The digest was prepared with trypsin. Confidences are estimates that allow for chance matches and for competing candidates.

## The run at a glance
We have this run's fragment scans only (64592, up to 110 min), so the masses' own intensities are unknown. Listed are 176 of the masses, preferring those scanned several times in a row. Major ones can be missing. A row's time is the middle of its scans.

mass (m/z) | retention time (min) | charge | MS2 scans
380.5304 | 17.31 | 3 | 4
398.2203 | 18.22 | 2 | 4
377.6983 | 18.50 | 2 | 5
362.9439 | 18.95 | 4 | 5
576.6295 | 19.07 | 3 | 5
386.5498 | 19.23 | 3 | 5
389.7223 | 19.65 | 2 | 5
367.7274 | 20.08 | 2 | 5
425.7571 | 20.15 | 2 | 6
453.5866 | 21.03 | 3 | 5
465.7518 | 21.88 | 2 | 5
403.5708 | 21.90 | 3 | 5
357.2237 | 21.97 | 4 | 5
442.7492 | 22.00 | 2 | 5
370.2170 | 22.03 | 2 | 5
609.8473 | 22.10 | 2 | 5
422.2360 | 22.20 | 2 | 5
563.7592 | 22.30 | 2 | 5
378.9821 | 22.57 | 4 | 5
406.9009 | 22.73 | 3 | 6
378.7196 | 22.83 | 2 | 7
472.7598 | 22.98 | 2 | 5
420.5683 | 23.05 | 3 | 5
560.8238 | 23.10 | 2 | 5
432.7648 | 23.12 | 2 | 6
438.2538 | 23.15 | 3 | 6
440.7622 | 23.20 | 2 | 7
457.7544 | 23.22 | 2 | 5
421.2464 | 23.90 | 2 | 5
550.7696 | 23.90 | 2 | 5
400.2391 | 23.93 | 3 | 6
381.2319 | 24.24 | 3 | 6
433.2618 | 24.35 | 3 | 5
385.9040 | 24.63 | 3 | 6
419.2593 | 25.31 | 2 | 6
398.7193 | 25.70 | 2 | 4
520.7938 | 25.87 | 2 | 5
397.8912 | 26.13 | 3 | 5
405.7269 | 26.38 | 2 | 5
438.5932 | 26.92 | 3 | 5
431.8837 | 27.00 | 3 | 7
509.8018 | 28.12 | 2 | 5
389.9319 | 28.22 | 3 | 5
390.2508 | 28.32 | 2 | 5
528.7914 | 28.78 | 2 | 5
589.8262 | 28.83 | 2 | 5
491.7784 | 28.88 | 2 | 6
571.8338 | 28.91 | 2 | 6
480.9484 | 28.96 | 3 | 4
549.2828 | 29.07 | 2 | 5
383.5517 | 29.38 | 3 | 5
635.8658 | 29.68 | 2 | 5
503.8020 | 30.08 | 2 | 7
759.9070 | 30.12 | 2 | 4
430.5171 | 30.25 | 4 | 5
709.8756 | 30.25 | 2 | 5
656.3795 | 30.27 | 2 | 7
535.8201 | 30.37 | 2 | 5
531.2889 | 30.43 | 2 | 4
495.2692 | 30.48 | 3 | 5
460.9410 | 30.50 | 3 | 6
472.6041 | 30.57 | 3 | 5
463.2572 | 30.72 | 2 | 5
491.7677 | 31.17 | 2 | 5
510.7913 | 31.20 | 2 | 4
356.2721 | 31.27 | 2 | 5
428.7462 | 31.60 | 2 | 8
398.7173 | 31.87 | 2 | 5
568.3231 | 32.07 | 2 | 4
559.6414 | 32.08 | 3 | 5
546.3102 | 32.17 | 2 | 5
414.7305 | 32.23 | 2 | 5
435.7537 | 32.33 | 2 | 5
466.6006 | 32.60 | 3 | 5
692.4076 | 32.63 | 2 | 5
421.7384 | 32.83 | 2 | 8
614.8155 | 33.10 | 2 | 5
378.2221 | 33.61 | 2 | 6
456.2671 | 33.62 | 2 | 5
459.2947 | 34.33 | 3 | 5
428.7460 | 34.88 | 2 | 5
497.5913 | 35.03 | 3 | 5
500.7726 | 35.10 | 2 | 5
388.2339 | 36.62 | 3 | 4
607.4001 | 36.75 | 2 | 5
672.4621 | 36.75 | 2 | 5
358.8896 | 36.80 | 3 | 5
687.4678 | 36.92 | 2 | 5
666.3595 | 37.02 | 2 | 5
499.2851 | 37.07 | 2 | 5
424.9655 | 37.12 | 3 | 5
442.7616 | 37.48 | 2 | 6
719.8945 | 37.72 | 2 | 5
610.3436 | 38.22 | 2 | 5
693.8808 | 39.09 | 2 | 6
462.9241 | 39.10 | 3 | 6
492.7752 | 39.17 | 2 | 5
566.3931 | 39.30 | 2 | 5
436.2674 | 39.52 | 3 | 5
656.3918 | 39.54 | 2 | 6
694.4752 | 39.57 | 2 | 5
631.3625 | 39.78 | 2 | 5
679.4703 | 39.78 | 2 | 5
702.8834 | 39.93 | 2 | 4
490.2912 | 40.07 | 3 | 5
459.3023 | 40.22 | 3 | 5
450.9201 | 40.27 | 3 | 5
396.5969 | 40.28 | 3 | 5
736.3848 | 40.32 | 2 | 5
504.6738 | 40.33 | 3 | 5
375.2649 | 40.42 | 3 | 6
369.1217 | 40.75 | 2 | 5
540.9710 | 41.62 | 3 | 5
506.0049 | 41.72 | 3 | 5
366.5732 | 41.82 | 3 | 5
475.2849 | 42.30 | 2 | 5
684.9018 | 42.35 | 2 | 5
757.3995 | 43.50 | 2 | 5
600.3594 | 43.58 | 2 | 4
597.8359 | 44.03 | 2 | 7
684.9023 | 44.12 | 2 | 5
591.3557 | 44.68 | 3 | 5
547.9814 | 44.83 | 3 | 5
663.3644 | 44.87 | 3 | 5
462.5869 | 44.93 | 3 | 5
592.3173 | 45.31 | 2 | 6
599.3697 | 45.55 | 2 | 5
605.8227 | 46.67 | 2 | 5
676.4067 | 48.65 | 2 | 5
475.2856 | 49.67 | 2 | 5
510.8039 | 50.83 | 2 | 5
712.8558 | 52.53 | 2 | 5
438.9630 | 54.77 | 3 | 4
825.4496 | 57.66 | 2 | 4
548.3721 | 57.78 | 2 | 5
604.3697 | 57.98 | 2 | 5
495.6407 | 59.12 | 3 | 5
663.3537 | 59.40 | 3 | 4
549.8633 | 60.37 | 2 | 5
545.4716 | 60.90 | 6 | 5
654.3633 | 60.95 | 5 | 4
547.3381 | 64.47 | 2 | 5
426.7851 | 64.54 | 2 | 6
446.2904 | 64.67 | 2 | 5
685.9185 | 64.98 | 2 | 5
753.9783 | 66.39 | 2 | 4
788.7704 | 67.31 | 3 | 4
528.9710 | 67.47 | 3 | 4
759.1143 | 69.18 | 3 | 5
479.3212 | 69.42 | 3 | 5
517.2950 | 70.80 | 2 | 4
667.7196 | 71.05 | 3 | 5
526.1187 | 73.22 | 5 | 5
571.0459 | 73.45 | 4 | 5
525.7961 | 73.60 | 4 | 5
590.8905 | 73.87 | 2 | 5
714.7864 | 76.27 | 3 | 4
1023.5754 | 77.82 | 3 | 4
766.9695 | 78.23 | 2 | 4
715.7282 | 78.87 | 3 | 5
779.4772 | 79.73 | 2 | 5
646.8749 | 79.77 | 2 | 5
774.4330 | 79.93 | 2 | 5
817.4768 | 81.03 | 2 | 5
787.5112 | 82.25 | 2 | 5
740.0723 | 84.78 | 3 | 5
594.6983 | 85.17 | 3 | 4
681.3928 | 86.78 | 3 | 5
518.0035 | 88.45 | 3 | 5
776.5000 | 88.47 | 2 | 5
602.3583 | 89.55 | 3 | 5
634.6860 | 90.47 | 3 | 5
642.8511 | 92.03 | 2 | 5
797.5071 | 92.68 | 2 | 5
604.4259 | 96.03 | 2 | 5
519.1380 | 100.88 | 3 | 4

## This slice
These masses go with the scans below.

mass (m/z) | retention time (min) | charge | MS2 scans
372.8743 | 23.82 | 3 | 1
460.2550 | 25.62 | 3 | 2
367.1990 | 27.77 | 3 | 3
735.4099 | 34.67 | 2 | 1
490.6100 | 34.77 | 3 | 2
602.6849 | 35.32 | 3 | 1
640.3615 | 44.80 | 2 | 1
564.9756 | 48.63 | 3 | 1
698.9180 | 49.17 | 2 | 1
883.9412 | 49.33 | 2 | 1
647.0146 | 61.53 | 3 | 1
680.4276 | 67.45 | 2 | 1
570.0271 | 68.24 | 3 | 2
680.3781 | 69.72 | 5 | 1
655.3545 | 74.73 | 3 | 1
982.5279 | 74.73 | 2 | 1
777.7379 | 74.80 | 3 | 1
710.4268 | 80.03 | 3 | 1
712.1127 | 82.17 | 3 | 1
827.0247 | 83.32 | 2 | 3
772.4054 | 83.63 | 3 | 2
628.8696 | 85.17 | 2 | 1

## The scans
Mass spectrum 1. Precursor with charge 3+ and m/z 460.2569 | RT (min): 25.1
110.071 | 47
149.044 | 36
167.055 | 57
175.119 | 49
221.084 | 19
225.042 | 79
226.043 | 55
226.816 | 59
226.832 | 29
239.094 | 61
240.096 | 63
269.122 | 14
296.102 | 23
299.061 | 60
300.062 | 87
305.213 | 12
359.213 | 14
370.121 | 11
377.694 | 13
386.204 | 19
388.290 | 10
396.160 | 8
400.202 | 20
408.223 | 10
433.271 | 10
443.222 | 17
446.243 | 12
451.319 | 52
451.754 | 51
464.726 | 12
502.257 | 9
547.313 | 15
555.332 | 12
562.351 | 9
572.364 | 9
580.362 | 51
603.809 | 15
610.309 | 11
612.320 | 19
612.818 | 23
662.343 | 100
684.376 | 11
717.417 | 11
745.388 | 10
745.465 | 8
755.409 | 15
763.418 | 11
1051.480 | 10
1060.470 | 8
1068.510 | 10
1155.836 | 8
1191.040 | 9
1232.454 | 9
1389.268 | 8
Leading candidate: [TMTpro]-AGNDHEK[TMTpro]
Estimated probability: 99%
What each peak is: immonium H 110.071, tag ion 305.213, y3++ 359.213, b5++ 400.202, b2+ 433.271, y1+ 451.319, b6++ 464.726, y6++ 502.257, b3+ 547.313, y2-H2O+ 562.351, y2+ 580.362, b4+ 662.343, y3+ 717.417

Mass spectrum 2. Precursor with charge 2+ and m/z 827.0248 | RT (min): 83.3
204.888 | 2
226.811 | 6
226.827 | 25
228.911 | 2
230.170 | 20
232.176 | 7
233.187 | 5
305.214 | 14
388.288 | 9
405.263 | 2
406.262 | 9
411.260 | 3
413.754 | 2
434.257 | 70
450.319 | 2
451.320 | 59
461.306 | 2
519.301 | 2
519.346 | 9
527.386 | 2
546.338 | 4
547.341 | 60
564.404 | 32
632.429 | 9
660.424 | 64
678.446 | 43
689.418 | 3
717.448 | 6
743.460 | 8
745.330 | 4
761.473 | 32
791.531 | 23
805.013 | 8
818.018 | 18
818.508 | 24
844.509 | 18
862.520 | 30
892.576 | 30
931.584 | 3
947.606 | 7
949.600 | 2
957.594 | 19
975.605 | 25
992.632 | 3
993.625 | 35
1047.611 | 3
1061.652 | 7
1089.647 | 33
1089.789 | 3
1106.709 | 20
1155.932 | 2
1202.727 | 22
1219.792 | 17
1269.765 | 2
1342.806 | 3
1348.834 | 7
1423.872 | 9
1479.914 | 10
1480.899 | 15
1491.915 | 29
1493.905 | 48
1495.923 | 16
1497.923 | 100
Leading candidate: [TMTpro]-ELLTTLNLK[TMTpro]
Estimated probability: 99%
What each peak is: tag ion 305.214, a1+ 406.262, b1+ 434.257, y1+ 451.320, a2+ 519.346, b2+ 547.341, y2+ 564.404, a3+ 632.429, b3+ 660.424, y3+ 678.446, b4-H2O+ 743.460, b4+ 761.473, y4+ 791.531, parent-H2O++ 818.018, parent-NH3++ 818.508, b5-H2O+ 844.509, b5+ 862.520, y5+ 892.576, a6+ 947.606, b6-H2O+ 957.594, b6+ 975.605, y6+ 993.625, a7+ 1061.652, b7+ 1089.647, y7+ 1106.709, b8+ 1202.727, y8+ 1219.792

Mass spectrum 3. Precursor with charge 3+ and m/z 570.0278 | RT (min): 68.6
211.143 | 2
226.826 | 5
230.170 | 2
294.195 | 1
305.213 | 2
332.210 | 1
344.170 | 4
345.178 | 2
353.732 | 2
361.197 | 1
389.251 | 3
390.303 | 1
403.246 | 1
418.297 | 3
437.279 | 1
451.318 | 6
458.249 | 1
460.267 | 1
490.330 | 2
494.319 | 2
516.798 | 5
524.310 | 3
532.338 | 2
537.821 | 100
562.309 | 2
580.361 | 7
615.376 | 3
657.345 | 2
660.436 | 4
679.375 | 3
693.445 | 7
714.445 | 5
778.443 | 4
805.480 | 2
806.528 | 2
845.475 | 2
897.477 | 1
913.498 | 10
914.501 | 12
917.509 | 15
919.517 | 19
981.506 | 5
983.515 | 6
Leading candidate: GK[TMTpro]PFAPLLEK[TMTpro]
Estimated probability: 85%
What each peak is: b3++ 294.195, tag ion 305.213, b5++ 403.246, y1+ 451.318, b2+ 490.330, y2+ 580.361, y3+ 693.445, b5+ 805.480, y4+ 806.528

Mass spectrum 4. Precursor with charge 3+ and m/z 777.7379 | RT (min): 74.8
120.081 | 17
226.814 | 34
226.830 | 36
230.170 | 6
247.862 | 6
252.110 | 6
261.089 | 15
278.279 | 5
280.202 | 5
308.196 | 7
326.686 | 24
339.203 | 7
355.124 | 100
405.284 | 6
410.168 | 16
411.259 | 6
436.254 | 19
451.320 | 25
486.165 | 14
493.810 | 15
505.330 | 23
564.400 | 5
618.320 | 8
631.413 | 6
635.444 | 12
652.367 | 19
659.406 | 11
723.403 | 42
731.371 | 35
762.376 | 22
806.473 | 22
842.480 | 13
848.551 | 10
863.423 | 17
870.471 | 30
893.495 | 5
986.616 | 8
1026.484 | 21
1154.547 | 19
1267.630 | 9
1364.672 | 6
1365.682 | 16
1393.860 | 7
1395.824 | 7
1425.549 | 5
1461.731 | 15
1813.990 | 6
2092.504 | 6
Leading candidate: [TMTpro]-SLM[Oxidation]AFPPLQYTGSPSTASR
Estimated probability: 99%
What each peak is: immonium F 120.081, int(PPL) 308.196, int(PLQ) 339.203, int(PPLQ) 436.254, b2+ 505.330, y6+ 618.320, b3+ 652.367, b4-CH4SO+ 659.406, b4+ 723.403, y14++ 731.371, y8+ 762.376, b5-CH4SO+ 806.473, a5+ 842.480, y9+ 863.423, b5+ 870.471, y10+ 1026.484, y11+ 1154.547, y12+ 1267.630, y13+ 1364.672, y14+ 1461.731

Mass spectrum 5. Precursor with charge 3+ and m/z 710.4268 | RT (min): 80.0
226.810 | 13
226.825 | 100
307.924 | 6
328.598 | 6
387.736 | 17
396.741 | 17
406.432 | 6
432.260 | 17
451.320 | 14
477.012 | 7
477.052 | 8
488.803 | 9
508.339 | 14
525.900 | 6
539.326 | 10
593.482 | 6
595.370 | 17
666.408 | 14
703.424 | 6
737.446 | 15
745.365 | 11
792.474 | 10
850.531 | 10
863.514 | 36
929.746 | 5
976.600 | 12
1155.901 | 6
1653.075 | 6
Leading candidate: [TMTpro]-TTLTAAITTTLAASGK[TMTpro]
Estimated probability: 99%
What each peak is: y1+ 451.320, y2+ 508.339, y3+ 595.370, y4+ 666.408, b4-H2O+ 703.424, y5+ 737.446, b5+ 792.474, y6+ 850.531, b6+ 863.514, b7+ 976.600

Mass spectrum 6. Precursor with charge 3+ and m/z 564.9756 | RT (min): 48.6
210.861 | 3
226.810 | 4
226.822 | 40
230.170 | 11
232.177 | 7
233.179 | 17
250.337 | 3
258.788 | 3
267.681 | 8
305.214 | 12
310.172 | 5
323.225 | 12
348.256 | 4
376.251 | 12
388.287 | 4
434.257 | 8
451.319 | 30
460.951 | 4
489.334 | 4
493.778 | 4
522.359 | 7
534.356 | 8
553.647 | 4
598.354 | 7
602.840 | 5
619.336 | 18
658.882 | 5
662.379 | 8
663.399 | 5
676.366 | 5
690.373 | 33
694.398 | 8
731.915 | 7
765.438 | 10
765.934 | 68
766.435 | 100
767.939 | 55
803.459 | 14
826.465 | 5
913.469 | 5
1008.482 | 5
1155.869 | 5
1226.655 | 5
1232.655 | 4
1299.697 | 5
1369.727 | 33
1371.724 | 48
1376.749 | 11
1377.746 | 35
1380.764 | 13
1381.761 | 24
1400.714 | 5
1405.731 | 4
Leading candidate: [TMTpro]-EQGAIYEM[Oxidation]K[TMTpro]
Estimated probability: 90%
What each peak is: tag ion 305.214, b1+ 434.257, y1+ 451.319, y2-CH4SO+ 534.356, y2+ 598.354, b3+ 619.336, a4+ 662.379, y3-CH4SO+ 663.399, b4+ 690.373, b5+ 803.459, y4-CH4SO+ 826.465

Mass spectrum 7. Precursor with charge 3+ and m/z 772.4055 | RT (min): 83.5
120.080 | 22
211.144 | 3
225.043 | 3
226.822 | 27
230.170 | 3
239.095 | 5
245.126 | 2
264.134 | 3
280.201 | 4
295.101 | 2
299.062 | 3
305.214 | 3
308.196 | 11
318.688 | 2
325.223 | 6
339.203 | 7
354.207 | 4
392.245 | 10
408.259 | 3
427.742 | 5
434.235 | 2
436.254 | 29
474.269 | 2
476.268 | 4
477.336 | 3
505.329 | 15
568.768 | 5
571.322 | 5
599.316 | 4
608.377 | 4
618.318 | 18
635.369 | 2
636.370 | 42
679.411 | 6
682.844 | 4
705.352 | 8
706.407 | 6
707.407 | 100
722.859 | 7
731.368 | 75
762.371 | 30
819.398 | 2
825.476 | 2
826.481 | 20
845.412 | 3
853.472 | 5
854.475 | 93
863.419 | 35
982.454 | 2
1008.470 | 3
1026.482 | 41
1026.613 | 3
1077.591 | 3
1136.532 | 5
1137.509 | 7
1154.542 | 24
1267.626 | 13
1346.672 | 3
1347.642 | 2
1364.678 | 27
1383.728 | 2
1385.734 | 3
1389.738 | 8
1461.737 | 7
Against scan 4, the neutral mass is about 16.00 Da lighter. The peaks in common include that scan's y8+, y9+, y10+, y11+, y12+, y13+, y14+ and y14++. Moved by the same mass: that scan's b3+ to 636.370, b4+ to 707.407, b5+ to 854.475.
Leading candidate: [TMTpro]-SLMAFPPLQYTGSPSTASR
Estimated probability: 99%
What each peak is: immonium F 120.080, int(PL) 211.144, y2-NH3+ 245.126, tag ion 305.214, int(PPL) 308.196, int(PLQ) 339.203, b1+ 392.245, y4+ 434.235, int(PPLQ) 436.254, a2+ 477.336, b2+ 505.329, y11-H2O++ 568.768, int(PPLQY) 599.316, a3+ 608.377, y6+ 618.318, b3+ 636.370, a4+ 679.411, y13++ 682.844, y7+ 705.352, b4+ 707.407, y14-NH3++ 722.859, y14++ 731.368, y8+ 762.371, a5+ 826.481, y9-H2O+ 845.412, b5+ 854.475, y9+ 863.419, y10-H2O+ 1008.470, y10+ 1026.482, y11-H2O+ 1136.532, y11-NH3+ 1137.509, y11+ 1154.542, y12+ 1267.626, y13-H2O+ 1346.672, y13-NH3+ 1347.642, y13+ 1364.678, y14+ 1461.737

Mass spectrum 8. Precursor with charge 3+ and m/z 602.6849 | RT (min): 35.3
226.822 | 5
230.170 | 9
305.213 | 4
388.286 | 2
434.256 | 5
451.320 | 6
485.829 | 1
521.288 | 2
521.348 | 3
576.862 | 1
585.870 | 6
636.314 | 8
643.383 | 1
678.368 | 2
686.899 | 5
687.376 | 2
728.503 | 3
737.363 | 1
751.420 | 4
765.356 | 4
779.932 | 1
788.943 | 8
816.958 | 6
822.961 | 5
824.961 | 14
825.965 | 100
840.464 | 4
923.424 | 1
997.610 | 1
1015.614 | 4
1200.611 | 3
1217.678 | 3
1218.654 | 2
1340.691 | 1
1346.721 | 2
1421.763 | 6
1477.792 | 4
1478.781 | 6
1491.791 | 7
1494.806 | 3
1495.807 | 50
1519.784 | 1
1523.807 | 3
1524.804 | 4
Leading candidate: [TMTpro]-ESDEASK[TMTpro]K[TMTpro]
Estimated probability: 90%
What each peak is: tag ion 305.213, b1+ 434.256, y1+ 451.320, y3++ 485.829, b2+ 521.288, y4++ 521.348, y5-H2O++ 576.862, y5++ 585.870, b3+ 636.314, y6++ 643.383, b7++ 678.368, y7++ 686.899, a4+ 737.363, b4+ 765.356, b6+ 923.424

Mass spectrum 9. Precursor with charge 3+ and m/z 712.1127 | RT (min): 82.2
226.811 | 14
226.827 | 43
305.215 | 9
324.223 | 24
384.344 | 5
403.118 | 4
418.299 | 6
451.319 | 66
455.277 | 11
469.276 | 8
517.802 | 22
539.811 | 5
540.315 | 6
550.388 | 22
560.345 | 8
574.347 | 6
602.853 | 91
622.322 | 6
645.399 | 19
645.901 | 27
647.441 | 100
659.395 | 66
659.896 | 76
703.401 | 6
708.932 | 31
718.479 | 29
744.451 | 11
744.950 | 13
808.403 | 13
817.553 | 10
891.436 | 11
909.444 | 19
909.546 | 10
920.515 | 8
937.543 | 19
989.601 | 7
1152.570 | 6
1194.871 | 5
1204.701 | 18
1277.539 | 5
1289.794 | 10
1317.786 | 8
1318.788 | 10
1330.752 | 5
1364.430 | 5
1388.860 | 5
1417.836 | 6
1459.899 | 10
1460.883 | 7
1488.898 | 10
Leading candidate: [TMTpro]-REYALPIGLVAPVK[TMTpro]
Estimated probability: 99%
What each peak is: tag ion 305.215, y3++ 324.223, y1+ 451.319, b5++ 469.276, b6++ 517.802, y2+ 550.388, b7++ 574.347, b8++ 602.853, y3+ 647.441, b9++ 659.395, b9++ isotope 659.896, b10++ 708.932, y4+ 718.479, b11++ 744.451, b11++ isotope 744.950, y5+ 817.553, a5+ 909.546, b5-NH3+ 920.515, b5+ 937.543, b8+ 1204.701, a9+ 1289.794, b9+ 1317.786, b9+ isotope 1318.788

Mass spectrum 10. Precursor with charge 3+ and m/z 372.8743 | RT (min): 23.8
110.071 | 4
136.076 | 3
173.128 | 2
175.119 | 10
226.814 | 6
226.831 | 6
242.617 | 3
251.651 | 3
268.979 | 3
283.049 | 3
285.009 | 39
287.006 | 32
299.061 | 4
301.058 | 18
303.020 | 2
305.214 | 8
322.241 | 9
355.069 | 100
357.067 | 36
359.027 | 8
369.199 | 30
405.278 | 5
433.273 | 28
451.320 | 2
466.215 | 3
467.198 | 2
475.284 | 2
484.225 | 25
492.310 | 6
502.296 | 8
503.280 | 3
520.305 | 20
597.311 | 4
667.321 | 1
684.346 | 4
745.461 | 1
Leading candidate: [TMTpro]-QSLDGHR
Estimated probability: 99%
What each peak is: immonium H 110.071, y1+ 175.119, y4++ 242.617, tag ion 305.214, y3+ 369.199, a1+ 405.278, b1+ 433.273, y4-H2O+ 466.215, y4-NH3+ 467.198, y4+ 484.225, a2+ 492.310, b2-H2O+ 502.296, b2-NH3+ 503.280, b2+ 520.305, y5+ 597.311, y6-NH3+ 667.321, y6+ 684.346

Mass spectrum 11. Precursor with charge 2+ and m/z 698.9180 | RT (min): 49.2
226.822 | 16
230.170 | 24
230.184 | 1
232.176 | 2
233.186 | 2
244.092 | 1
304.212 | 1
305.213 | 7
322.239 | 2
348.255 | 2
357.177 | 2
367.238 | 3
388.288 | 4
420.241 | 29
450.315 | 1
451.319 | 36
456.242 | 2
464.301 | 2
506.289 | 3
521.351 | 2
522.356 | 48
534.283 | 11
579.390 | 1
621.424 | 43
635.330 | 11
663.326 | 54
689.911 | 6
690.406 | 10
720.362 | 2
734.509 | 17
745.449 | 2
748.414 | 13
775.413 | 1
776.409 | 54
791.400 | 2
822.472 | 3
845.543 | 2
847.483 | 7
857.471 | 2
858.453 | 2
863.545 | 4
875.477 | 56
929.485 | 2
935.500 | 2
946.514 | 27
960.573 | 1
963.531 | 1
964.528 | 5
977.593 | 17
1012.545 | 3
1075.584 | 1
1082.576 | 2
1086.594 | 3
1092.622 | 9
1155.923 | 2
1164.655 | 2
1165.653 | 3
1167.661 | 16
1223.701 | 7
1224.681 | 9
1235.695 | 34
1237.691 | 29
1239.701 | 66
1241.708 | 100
Leading candidate: [TMTpro]-DNEIVAK[TMTpro]
Estimated probability: 99%
What each peak is: int(NE) 244.092, tag ion 305.213, int(NEI) 357.177, b1+ 420.241, y1+ 451.319, int(NEIV) 456.242, a2+ 506.289, y2+ 522.356, b2+ 534.283, y3+ 621.424, a3+ 635.330, b3+ 663.326, parent-H2O++ 689.911, parent-NH3++ 690.406, y4+ 734.509, a4+ 748.414, b4+ 776.409, y5-H2O+ 845.543, a5+ 847.483, b5-H2O+ 857.471, b5-NH3+ 858.453, y5+ 863.545, b5+ 875.477, b6-NH3+ 929.485, b6+ 946.514, y6-NH3+ 960.573, y6+ 977.593

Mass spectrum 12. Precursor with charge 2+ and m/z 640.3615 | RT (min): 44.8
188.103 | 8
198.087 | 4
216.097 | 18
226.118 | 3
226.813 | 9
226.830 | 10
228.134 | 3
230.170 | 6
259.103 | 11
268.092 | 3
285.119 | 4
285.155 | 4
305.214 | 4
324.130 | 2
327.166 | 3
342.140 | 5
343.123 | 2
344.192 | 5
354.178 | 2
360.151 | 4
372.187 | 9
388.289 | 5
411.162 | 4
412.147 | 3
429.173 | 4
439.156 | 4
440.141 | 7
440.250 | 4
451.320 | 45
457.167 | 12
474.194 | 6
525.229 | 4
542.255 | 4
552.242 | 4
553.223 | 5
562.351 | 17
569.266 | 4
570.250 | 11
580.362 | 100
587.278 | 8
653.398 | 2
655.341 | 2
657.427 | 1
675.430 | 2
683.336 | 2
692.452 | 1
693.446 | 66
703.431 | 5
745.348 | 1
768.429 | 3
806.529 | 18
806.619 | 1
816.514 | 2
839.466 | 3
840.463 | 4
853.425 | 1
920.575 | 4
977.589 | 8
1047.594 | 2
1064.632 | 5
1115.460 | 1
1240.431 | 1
Leading candidate: NTSGNLIEK[TMTpro]
Estimated probability: 99%
What each peak is: a2+ 188.103, b2-H2O+ 198.087, b2+ 216.097, int(NL) 228.134, int(SGN) 259.103, b3-H2O+ 285.119, int(GNL) 285.155, tag ion 305.214, b4-H2O+ 342.140, b4-NH3+ 343.123, b4+ 360.151, int(SGNL) 372.187, y1+ 451.320, b5-NH3+ 457.167, b5+ 474.194, y2-H2O+ 562.351, b6-H2O+ 569.266, b6-NH3+ 570.250, y2+ 580.362, b6+ 587.278, y3-H2O+ 675.430, b7-NH3+ 683.336, y3+ 693.446, y4+ 806.529, y5+ 920.575, y6+ 977.589, y7-NH3+ 1047.594, y7+ 1064.632

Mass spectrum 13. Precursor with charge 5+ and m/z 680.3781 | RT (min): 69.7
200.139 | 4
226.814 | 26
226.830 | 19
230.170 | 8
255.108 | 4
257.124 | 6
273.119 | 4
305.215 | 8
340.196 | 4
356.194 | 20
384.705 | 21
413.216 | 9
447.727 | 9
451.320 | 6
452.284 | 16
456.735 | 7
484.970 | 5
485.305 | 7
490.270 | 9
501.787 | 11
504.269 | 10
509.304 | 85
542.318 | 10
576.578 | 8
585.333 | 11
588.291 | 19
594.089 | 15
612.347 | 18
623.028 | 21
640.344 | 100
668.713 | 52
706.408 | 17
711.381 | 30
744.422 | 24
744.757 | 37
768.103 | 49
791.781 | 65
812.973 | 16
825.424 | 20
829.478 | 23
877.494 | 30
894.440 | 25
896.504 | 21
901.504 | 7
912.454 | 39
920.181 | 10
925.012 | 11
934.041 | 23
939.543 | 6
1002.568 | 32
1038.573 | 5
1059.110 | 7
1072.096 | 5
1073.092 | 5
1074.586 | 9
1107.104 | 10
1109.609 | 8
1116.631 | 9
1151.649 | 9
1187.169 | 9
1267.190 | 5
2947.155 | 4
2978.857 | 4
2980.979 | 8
Leading candidate: [TMTpro]-FGMAGGSIAANIHLEGDK[TMTpro]K[TMTpro]PMQGR
Estimated probability: 99%
What each peak is: int(AAN) 257.124, int(AGGS) 273.119, tag ion 305.215, b1+ 452.284, y7+++ 484.970, y7+++ isotope 485.305, b2+ 509.304, y9+++ 542.318, y10+++ 585.333, y5+ 588.291, a3+ 612.347, y11+++ 623.028, b3+ 640.344, y12+++ 668.713, y13+++ 706.408, b4+ 711.381, y14+++ 744.422, y14+++ isotope 744.757, y15+++ 768.103, y16+++ 791.781, y9++ 812.973, b6+ 825.424, y17+++ 829.478, y10++ 877.494, b7-H2O+ 894.440, y20+++ 896.504, b7+ 912.454, y21+++ 920.181, y11++ 934.041, y12++ 1002.568, y13++ 1059.110, y15++ 1151.649, y16++ 1187.169

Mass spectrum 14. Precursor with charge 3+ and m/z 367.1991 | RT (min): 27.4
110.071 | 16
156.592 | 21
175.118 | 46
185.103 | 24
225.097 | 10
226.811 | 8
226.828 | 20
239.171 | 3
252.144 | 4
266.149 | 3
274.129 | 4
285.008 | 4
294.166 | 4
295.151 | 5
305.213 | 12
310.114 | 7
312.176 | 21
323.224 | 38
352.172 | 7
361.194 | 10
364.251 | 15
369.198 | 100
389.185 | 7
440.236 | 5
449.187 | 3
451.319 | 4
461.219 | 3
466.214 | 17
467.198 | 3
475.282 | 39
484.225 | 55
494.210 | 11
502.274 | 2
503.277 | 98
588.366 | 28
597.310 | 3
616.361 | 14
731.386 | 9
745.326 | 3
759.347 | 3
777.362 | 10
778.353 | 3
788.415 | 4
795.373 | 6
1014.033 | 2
Against scan 10, the neutral mass is about 17.03 Da lighter. The peaks in common include scan 10's y1+, y3+, y4+ and y5+. Shifted by that mass: that scan's b2+ to 503.277.
Leading candidate: [TMTpro]-Q[Ammonia-loss]SLDGHR
Estimated probability: 75%
What each peak is: immonium H 110.071, y2++ 156.592, y1+ 175.118, y3++ 185.103, y2-H2O+ 294.166, y2-NH3+ 295.151, tag ion 305.213, int(DGH) 310.114, y2+ 312.176, y3-NH3+ 352.172, parent-H2O+++ 361.194, y3+ 369.198, y4-H2O+ 466.214, y4-NH3+ 467.198, a2+ 475.282, y4+ 484.225, b2+ 503.277, a3+ 588.366, y5+ 597.310, b3+ 616.361, b4+ 731.386, b5+ 788.415

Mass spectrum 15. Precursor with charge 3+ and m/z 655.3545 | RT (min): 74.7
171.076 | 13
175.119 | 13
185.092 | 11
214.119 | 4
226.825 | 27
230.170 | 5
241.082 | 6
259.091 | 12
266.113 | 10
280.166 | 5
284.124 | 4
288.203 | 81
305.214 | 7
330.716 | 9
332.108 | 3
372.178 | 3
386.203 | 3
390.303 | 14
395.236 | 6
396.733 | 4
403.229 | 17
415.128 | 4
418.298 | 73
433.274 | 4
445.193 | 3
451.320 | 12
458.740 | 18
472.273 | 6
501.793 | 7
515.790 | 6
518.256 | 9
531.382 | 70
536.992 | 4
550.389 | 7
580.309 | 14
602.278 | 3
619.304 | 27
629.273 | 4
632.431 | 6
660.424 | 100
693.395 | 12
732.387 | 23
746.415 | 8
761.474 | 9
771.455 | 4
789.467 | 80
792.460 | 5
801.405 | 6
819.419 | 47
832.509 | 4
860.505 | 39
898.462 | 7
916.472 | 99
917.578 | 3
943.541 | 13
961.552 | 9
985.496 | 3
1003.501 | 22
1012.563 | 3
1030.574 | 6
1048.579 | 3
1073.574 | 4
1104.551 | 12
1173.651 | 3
Leading candidate: [TMTpro]-IIEEATSPSLTDDLR
Estimated probability: 99%
What each peak is: y1+ 175.119, int(SP) 185.092, int(EE-H2O) 241.082, int(EE) 259.091, y2+ 288.203, tag ion 305.214, int(TDD) 332.108, int(IEE) 372.178, y3-NH3+ 386.203, a1+ 390.303, y3+ 403.229, b1+ 418.298, int(LTDD) 445.193, y8++ 458.740, y4+ 518.256, b2+ 531.382, y5-NH3+ 602.278, y5+ 619.304, int(PSLTDD) 629.273, a3+ 632.431, b3+ 660.424, y6+ 732.387, a4+ 761.474, b4-H2O+ 771.455, b4+ 789.467, y7-H2O+ 801.405, y7+ 819.419, a5+ 832.509, b5+ 860.505, y8-H2O+ 898.462, y8+ 916.472, b6-H2O+ 943.541, b6+ 961.552, y9-H2O+ 985.496, y9+ 1003.501, b7-H2O+ 1030.574, b7+ 1048.579, y10+ 1104.551

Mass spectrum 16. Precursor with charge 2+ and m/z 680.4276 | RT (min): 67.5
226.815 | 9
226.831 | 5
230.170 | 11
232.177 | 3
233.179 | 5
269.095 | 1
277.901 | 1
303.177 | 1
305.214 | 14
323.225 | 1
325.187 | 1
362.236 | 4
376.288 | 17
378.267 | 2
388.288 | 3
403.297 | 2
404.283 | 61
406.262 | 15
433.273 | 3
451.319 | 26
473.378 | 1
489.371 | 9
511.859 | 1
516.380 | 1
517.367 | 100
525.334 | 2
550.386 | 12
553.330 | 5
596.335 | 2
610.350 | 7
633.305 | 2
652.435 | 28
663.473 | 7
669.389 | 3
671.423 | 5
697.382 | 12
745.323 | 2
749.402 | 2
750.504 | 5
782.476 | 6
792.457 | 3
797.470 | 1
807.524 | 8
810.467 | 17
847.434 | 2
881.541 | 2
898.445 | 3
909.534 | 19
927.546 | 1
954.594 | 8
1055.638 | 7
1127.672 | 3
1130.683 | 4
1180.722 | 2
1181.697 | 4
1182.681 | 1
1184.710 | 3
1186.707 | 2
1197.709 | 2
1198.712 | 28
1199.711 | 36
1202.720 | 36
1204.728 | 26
Leading candidate: [TMTpro]-TFGSLVK[TMTpro]
Estimated probability: 99%
What each peak is: tag ion 305.214, a1+ 378.267, b1+ 406.262, y1+ 451.319, a2+ 525.334, y2+ 550.386, b2+ 553.330, b3+ 610.350, y3+ 663.473, a4+ 669.389, parent-H2O++ 671.423, b4+ 697.382, y4+ 750.504, a5+ 782.476, b5-H2O+ 792.457, y5+ 807.524, b5+ 810.467, a6+ 881.541, b6+ 909.534, y6+ 954.594

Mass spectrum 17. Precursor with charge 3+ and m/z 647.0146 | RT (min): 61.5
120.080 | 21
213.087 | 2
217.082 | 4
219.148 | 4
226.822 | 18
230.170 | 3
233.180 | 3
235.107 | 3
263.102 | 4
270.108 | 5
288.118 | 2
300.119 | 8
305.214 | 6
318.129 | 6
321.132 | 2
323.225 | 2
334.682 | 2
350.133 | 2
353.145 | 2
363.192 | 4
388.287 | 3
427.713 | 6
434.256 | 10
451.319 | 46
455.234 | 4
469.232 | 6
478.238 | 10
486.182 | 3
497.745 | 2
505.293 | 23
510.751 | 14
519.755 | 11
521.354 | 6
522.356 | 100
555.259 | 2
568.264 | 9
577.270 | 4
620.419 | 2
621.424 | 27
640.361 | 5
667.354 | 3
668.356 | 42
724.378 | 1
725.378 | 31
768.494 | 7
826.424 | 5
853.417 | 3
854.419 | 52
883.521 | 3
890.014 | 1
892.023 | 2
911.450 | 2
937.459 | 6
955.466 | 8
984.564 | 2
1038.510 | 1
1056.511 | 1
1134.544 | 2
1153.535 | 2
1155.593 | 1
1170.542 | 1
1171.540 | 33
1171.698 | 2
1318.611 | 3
Leading candidate: [TMTpro]-EAYGETTDFVAK[TMTpro]
Estimated probability: 99%
What each peak is: immonium F 120.080, int(TD) 217.082, int(AY) 235.107, int(DF) 263.102, int(GET-H2O) 270.108, int(GET) 288.118, int(TTD-H2O) 300.119, tag ion 305.214, int(TTD) 318.129, int(YGE) 350.133, b1+ 434.256, y1+ 451.319, b2+ 505.293, y2+ 522.356, y3+ 621.424, a3+ 640.361, b3+ 668.356, b4+ 725.378, y4+ 768.494, a5+ 826.424, b5+ 854.419, y5+ 883.521, b6-H2O+ 937.459, b6+ 955.466, y6+ 984.564, b7-H2O+ 1038.510, b7+ 1056.511, b8-H2O+ 1153.535, b8+ 1171.540, b9+ 1318.611

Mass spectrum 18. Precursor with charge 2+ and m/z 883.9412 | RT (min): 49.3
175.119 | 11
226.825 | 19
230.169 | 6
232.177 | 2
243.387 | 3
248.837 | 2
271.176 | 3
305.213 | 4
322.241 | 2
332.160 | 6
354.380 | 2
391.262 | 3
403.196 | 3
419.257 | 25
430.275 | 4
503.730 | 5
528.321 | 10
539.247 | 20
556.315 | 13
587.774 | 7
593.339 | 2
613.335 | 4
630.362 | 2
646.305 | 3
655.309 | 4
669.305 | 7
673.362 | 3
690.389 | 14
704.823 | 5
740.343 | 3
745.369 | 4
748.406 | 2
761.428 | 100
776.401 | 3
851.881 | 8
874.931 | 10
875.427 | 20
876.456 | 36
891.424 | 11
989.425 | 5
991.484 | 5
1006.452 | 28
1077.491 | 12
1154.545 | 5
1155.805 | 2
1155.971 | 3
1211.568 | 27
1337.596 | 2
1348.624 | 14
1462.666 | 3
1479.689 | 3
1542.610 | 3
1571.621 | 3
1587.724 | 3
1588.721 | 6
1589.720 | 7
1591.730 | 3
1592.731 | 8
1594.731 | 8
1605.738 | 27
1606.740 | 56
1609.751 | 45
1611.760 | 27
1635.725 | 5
Leading candidate: [TMTpro]-NHGYDDAPYAALR
Estimated probability: 99%
What each peak is: y1+ 175.119, y2-NH3+ 271.176, tag ion 305.213, int(APY) 332.160, a1+ 391.262, int(APYA) 403.196, b1+ 419.257, y4+ 430.275, b6++ 503.730, a2+ 528.321, b7++ 539.247, b2+ 556.315, b8++ 587.774, y5+ 593.339, b3+ 613.335, b9++ 669.305, y6-NH3+ 673.362, y6+ 690.389, b10++ 704.823, b11++ 740.343, a4+ 748.406, y7+ 761.428, b4+ 776.401, parent-H2O++ 874.931, parent-NH3++ 875.427, y8+ 876.456, b5+ 891.424, b6-NH3+ 989.425, y9+ 991.484, b6+ 1006.452, b7+ 1077.491, y10+ 1154.545, y11+ 1211.568, b9+ 1337.596, y12+ 1348.624, b11+ 1479.689

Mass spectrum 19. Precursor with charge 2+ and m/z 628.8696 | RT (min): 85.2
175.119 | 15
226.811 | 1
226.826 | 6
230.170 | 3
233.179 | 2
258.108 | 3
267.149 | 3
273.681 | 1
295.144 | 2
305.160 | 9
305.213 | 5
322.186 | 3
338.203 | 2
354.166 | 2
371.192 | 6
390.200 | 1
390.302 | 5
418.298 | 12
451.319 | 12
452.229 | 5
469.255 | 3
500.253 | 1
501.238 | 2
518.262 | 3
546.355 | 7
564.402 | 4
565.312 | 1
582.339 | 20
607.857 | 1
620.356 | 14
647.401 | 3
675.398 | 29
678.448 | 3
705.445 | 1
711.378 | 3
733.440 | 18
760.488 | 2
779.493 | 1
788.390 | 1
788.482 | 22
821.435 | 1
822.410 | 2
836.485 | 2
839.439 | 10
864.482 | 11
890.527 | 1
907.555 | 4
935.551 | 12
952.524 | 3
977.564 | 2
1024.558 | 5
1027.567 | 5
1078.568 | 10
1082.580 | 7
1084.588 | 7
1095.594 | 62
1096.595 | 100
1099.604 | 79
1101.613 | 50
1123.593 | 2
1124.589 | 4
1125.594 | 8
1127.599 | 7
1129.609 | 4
Leading candidate: [TMTpro]-IQELFFR
Estimated probability: 99%
What each peak is: y1+ 175.119, y2-NH3+ 305.160, tag ion 305.213, y2+ 322.186, int(QEL) 371.192, int(ELF) 390.200, a1+ 390.302, b1+ 418.298, y3-NH3+ 452.229, y3+ 469.255, int(QELF) 518.262, b2+ 546.355, y4-NH3+ 565.312, y4+ 582.339, parent-NH3++ 620.356, a3+ 647.401, b3+ 675.398, y5+ 711.378, a4+ 760.488, b4+ 788.482, y6-H2O+ 821.435, y6-NH3+ 822.410, y6+ 839.439, a5+ 907.555, b5+ 935.551

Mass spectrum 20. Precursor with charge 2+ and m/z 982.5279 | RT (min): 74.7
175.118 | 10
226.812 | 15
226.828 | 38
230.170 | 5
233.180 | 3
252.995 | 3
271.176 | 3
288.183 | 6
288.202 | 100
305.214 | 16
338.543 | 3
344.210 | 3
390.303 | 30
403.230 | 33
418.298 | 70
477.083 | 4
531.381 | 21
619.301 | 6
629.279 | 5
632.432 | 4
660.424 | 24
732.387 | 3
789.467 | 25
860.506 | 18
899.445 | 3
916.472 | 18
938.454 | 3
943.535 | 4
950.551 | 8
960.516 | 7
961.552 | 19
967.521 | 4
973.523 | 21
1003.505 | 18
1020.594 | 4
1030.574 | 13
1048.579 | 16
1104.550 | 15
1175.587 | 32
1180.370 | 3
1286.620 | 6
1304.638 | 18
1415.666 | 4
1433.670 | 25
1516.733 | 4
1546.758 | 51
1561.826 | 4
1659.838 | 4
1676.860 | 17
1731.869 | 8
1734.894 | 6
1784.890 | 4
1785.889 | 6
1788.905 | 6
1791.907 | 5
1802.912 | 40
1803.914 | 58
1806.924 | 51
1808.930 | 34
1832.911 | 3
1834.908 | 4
The same neutral mass as scan 15, in a different charge state and at about the same time. Recurring here: that scan's y1+, y2+, y3+, y5+, y6+, y8+, y9+ and y10+.
Leading candidate: [TMTpro]-IIEEATSPSLTDDLR
Estimated probability: 99%
What each peak is: y1+ 175.118, y2-NH3+ 271.176, y2+ 288.202, tag ion 305.214, a1+ 390.303, y3+ 403.230, b1+ 418.298, b2+ 531.381, y5+ 619.301, int(PSLTDD) 629.279, a3+ 632.432, b3+ 660.424, y6+ 732.387, b4+ 789.467, b5+ 860.506, y8-NH3+ 899.445, y8+ 916.472, b6-H2O+ 943.535, b6+ 961.552, parent-H2O++ 973.523, y9+ 1003.505, a7+ 1020.594, b7-H2O+ 1030.574, b7+ 1048.579, y10+ 1104.550, y11+ 1175.587, y12-H2O+ 1286.620, y12+ 1304.638, y13-H2O+ 1415.666, y13+ 1433.670, y14+ 1546.758, b12+ 1561.826, b13+ 1676.860

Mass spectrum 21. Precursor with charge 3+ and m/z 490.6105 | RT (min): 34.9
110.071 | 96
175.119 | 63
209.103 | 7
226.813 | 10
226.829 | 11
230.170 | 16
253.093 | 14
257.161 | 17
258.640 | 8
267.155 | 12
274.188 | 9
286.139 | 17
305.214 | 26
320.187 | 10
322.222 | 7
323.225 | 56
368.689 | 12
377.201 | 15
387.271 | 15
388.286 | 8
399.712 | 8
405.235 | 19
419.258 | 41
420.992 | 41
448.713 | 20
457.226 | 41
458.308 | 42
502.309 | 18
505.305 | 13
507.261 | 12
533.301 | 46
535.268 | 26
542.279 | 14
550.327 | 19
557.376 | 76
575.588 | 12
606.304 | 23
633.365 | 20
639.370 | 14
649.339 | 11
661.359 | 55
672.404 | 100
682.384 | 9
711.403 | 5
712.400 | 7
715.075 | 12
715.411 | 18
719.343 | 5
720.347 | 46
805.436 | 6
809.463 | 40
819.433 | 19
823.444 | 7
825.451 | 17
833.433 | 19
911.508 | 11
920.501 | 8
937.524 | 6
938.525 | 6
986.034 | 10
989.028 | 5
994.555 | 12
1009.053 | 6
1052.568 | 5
Leading candidate: [TMTpro]-NNQHDVAIVR
Estimated probability: 99%
What each peak is: immonium H 110.071, y1+ 175.119, int(HD) 253.093, y2-NH3+ 257.161, y2+ 274.188, int(DVA) 286.139, tag ion 305.214, y3+ 387.271, b4++ 399.712, y7++ 405.235, b1+ 419.258, b5-NH3++ 448.713, b5++ 457.226, y4+ 458.308, a2+ 505.305, b2+ 533.301, b7++ 542.279, y5+ 557.376, a3+ 633.365, b3+ 661.359, y6+ 672.404, y7+ 809.463, y8-NH3+ 920.501, y8+ 937.524, y8+ isotope 938.525

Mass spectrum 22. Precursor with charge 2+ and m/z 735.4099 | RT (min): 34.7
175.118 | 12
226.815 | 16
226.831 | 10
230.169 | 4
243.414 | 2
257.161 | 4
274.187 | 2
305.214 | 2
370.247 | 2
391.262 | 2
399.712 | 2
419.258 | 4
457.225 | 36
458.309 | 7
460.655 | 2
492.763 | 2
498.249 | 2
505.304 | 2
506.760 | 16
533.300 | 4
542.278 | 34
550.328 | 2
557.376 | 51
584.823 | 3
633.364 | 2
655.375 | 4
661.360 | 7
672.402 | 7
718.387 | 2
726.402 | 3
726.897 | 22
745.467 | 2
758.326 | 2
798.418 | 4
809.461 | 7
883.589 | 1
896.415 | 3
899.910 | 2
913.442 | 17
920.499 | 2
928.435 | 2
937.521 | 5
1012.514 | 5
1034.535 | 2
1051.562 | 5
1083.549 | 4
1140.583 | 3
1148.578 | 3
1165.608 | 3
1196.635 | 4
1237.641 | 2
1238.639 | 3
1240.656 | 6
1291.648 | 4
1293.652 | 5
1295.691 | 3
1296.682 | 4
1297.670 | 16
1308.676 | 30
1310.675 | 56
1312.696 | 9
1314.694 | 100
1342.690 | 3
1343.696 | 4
The same neutral mass as scan 21, in a different charge state and at about the same time. The peaks in common include that scan's b7++, y1+, y2+, y4+, y5+, y6+, y7+ and y8+.
Leading candidate: [TMTpro]-NNQHDVAIVR
Estimated probability: 99%
What each peak is: y1+ 175.118, y2-NH3+ 257.161, y2+ 274.187, tag ion 305.214, y3-NH3+ 370.247, a1+ 391.262, b1+ 419.258, b5++ 457.225, y4+ 458.309, b6-NH3++ 498.249, a2+ 505.304, b6++ 506.760, b2+ 533.300, b7++ 542.278, y5+ 557.376, a3+ 633.364, y6-NH3+ 655.375, b3+ 661.360, y6+ 672.402, parent-H2O++ 726.402, parent-NH3++ 726.897, b4+ 798.418, y7+ 809.461, b5-NH3+ 896.415, b5+ 913.442, y8-NH3+ 920.499, y8+ 937.521, b6+ 1012.514, y9-NH3+ 1034.535, y9+ 1051.562, b7+ 1083.549, b8+ 1196.635, b9+ 1295.691

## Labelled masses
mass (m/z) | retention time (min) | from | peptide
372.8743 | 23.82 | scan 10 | [TMTpro]-QSLDGHR
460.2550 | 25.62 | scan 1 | [TMTpro]-AGNDHEK[TMTpro]
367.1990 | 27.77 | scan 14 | [TMTpro]-Q[Ammonia-loss]SLDGHR (uncertain)
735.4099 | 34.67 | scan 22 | [TMTpro]-NNQHDVAIVR
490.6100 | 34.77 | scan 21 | [TMTpro]-NNQHDVAIVR
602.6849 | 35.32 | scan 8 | [TMTpro]-ESDEASK[TMTpro]K[TMTpro]
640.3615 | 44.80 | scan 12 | NTSGNLIEK[TMTpro]
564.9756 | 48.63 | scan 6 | [TMTpro]-EQGAIYEM[Oxidation]K[TMTpro]
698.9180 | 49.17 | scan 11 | [TMTpro]-DNEIVAK[TMTpro]
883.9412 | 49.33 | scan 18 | [TMTpro]-NHGYDDAPYAALR
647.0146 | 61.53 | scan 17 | [TMTpro]-EAYGETTDFVAK[TMTpro]
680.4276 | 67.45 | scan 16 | [TMTpro]-TFGSLVK[TMTpro]
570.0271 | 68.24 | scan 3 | GK[TMTpro]PFAPLLEK[TMTpro]
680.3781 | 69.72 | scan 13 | [TMTpro]-FGMAGGSIAANIHLEGDK[TMTpro]K[TMTpro]PMQGR
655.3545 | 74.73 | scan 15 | [TMTpro]-IIEEATSPSLTDDLR
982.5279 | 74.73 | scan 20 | [TMTpro]-IIEEATSPSLTDDLR
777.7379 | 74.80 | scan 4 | [TMTpro]-SLM[Oxidation]AFPPLQYTGSPSTASR
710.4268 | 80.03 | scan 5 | [TMTpro]-TTLTAAITTTLAASGK[TMTpro]
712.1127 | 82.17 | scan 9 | [TMTpro]-REYALPIGLVAPVK[TMTpro]
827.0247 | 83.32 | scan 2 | [TMTpro]-ELLTTLNLK[TMTpro]
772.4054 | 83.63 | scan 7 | [TMTpro]-SLMAFPPLQYTGSPSTASR
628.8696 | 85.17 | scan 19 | [TMTpro]-IQELFFR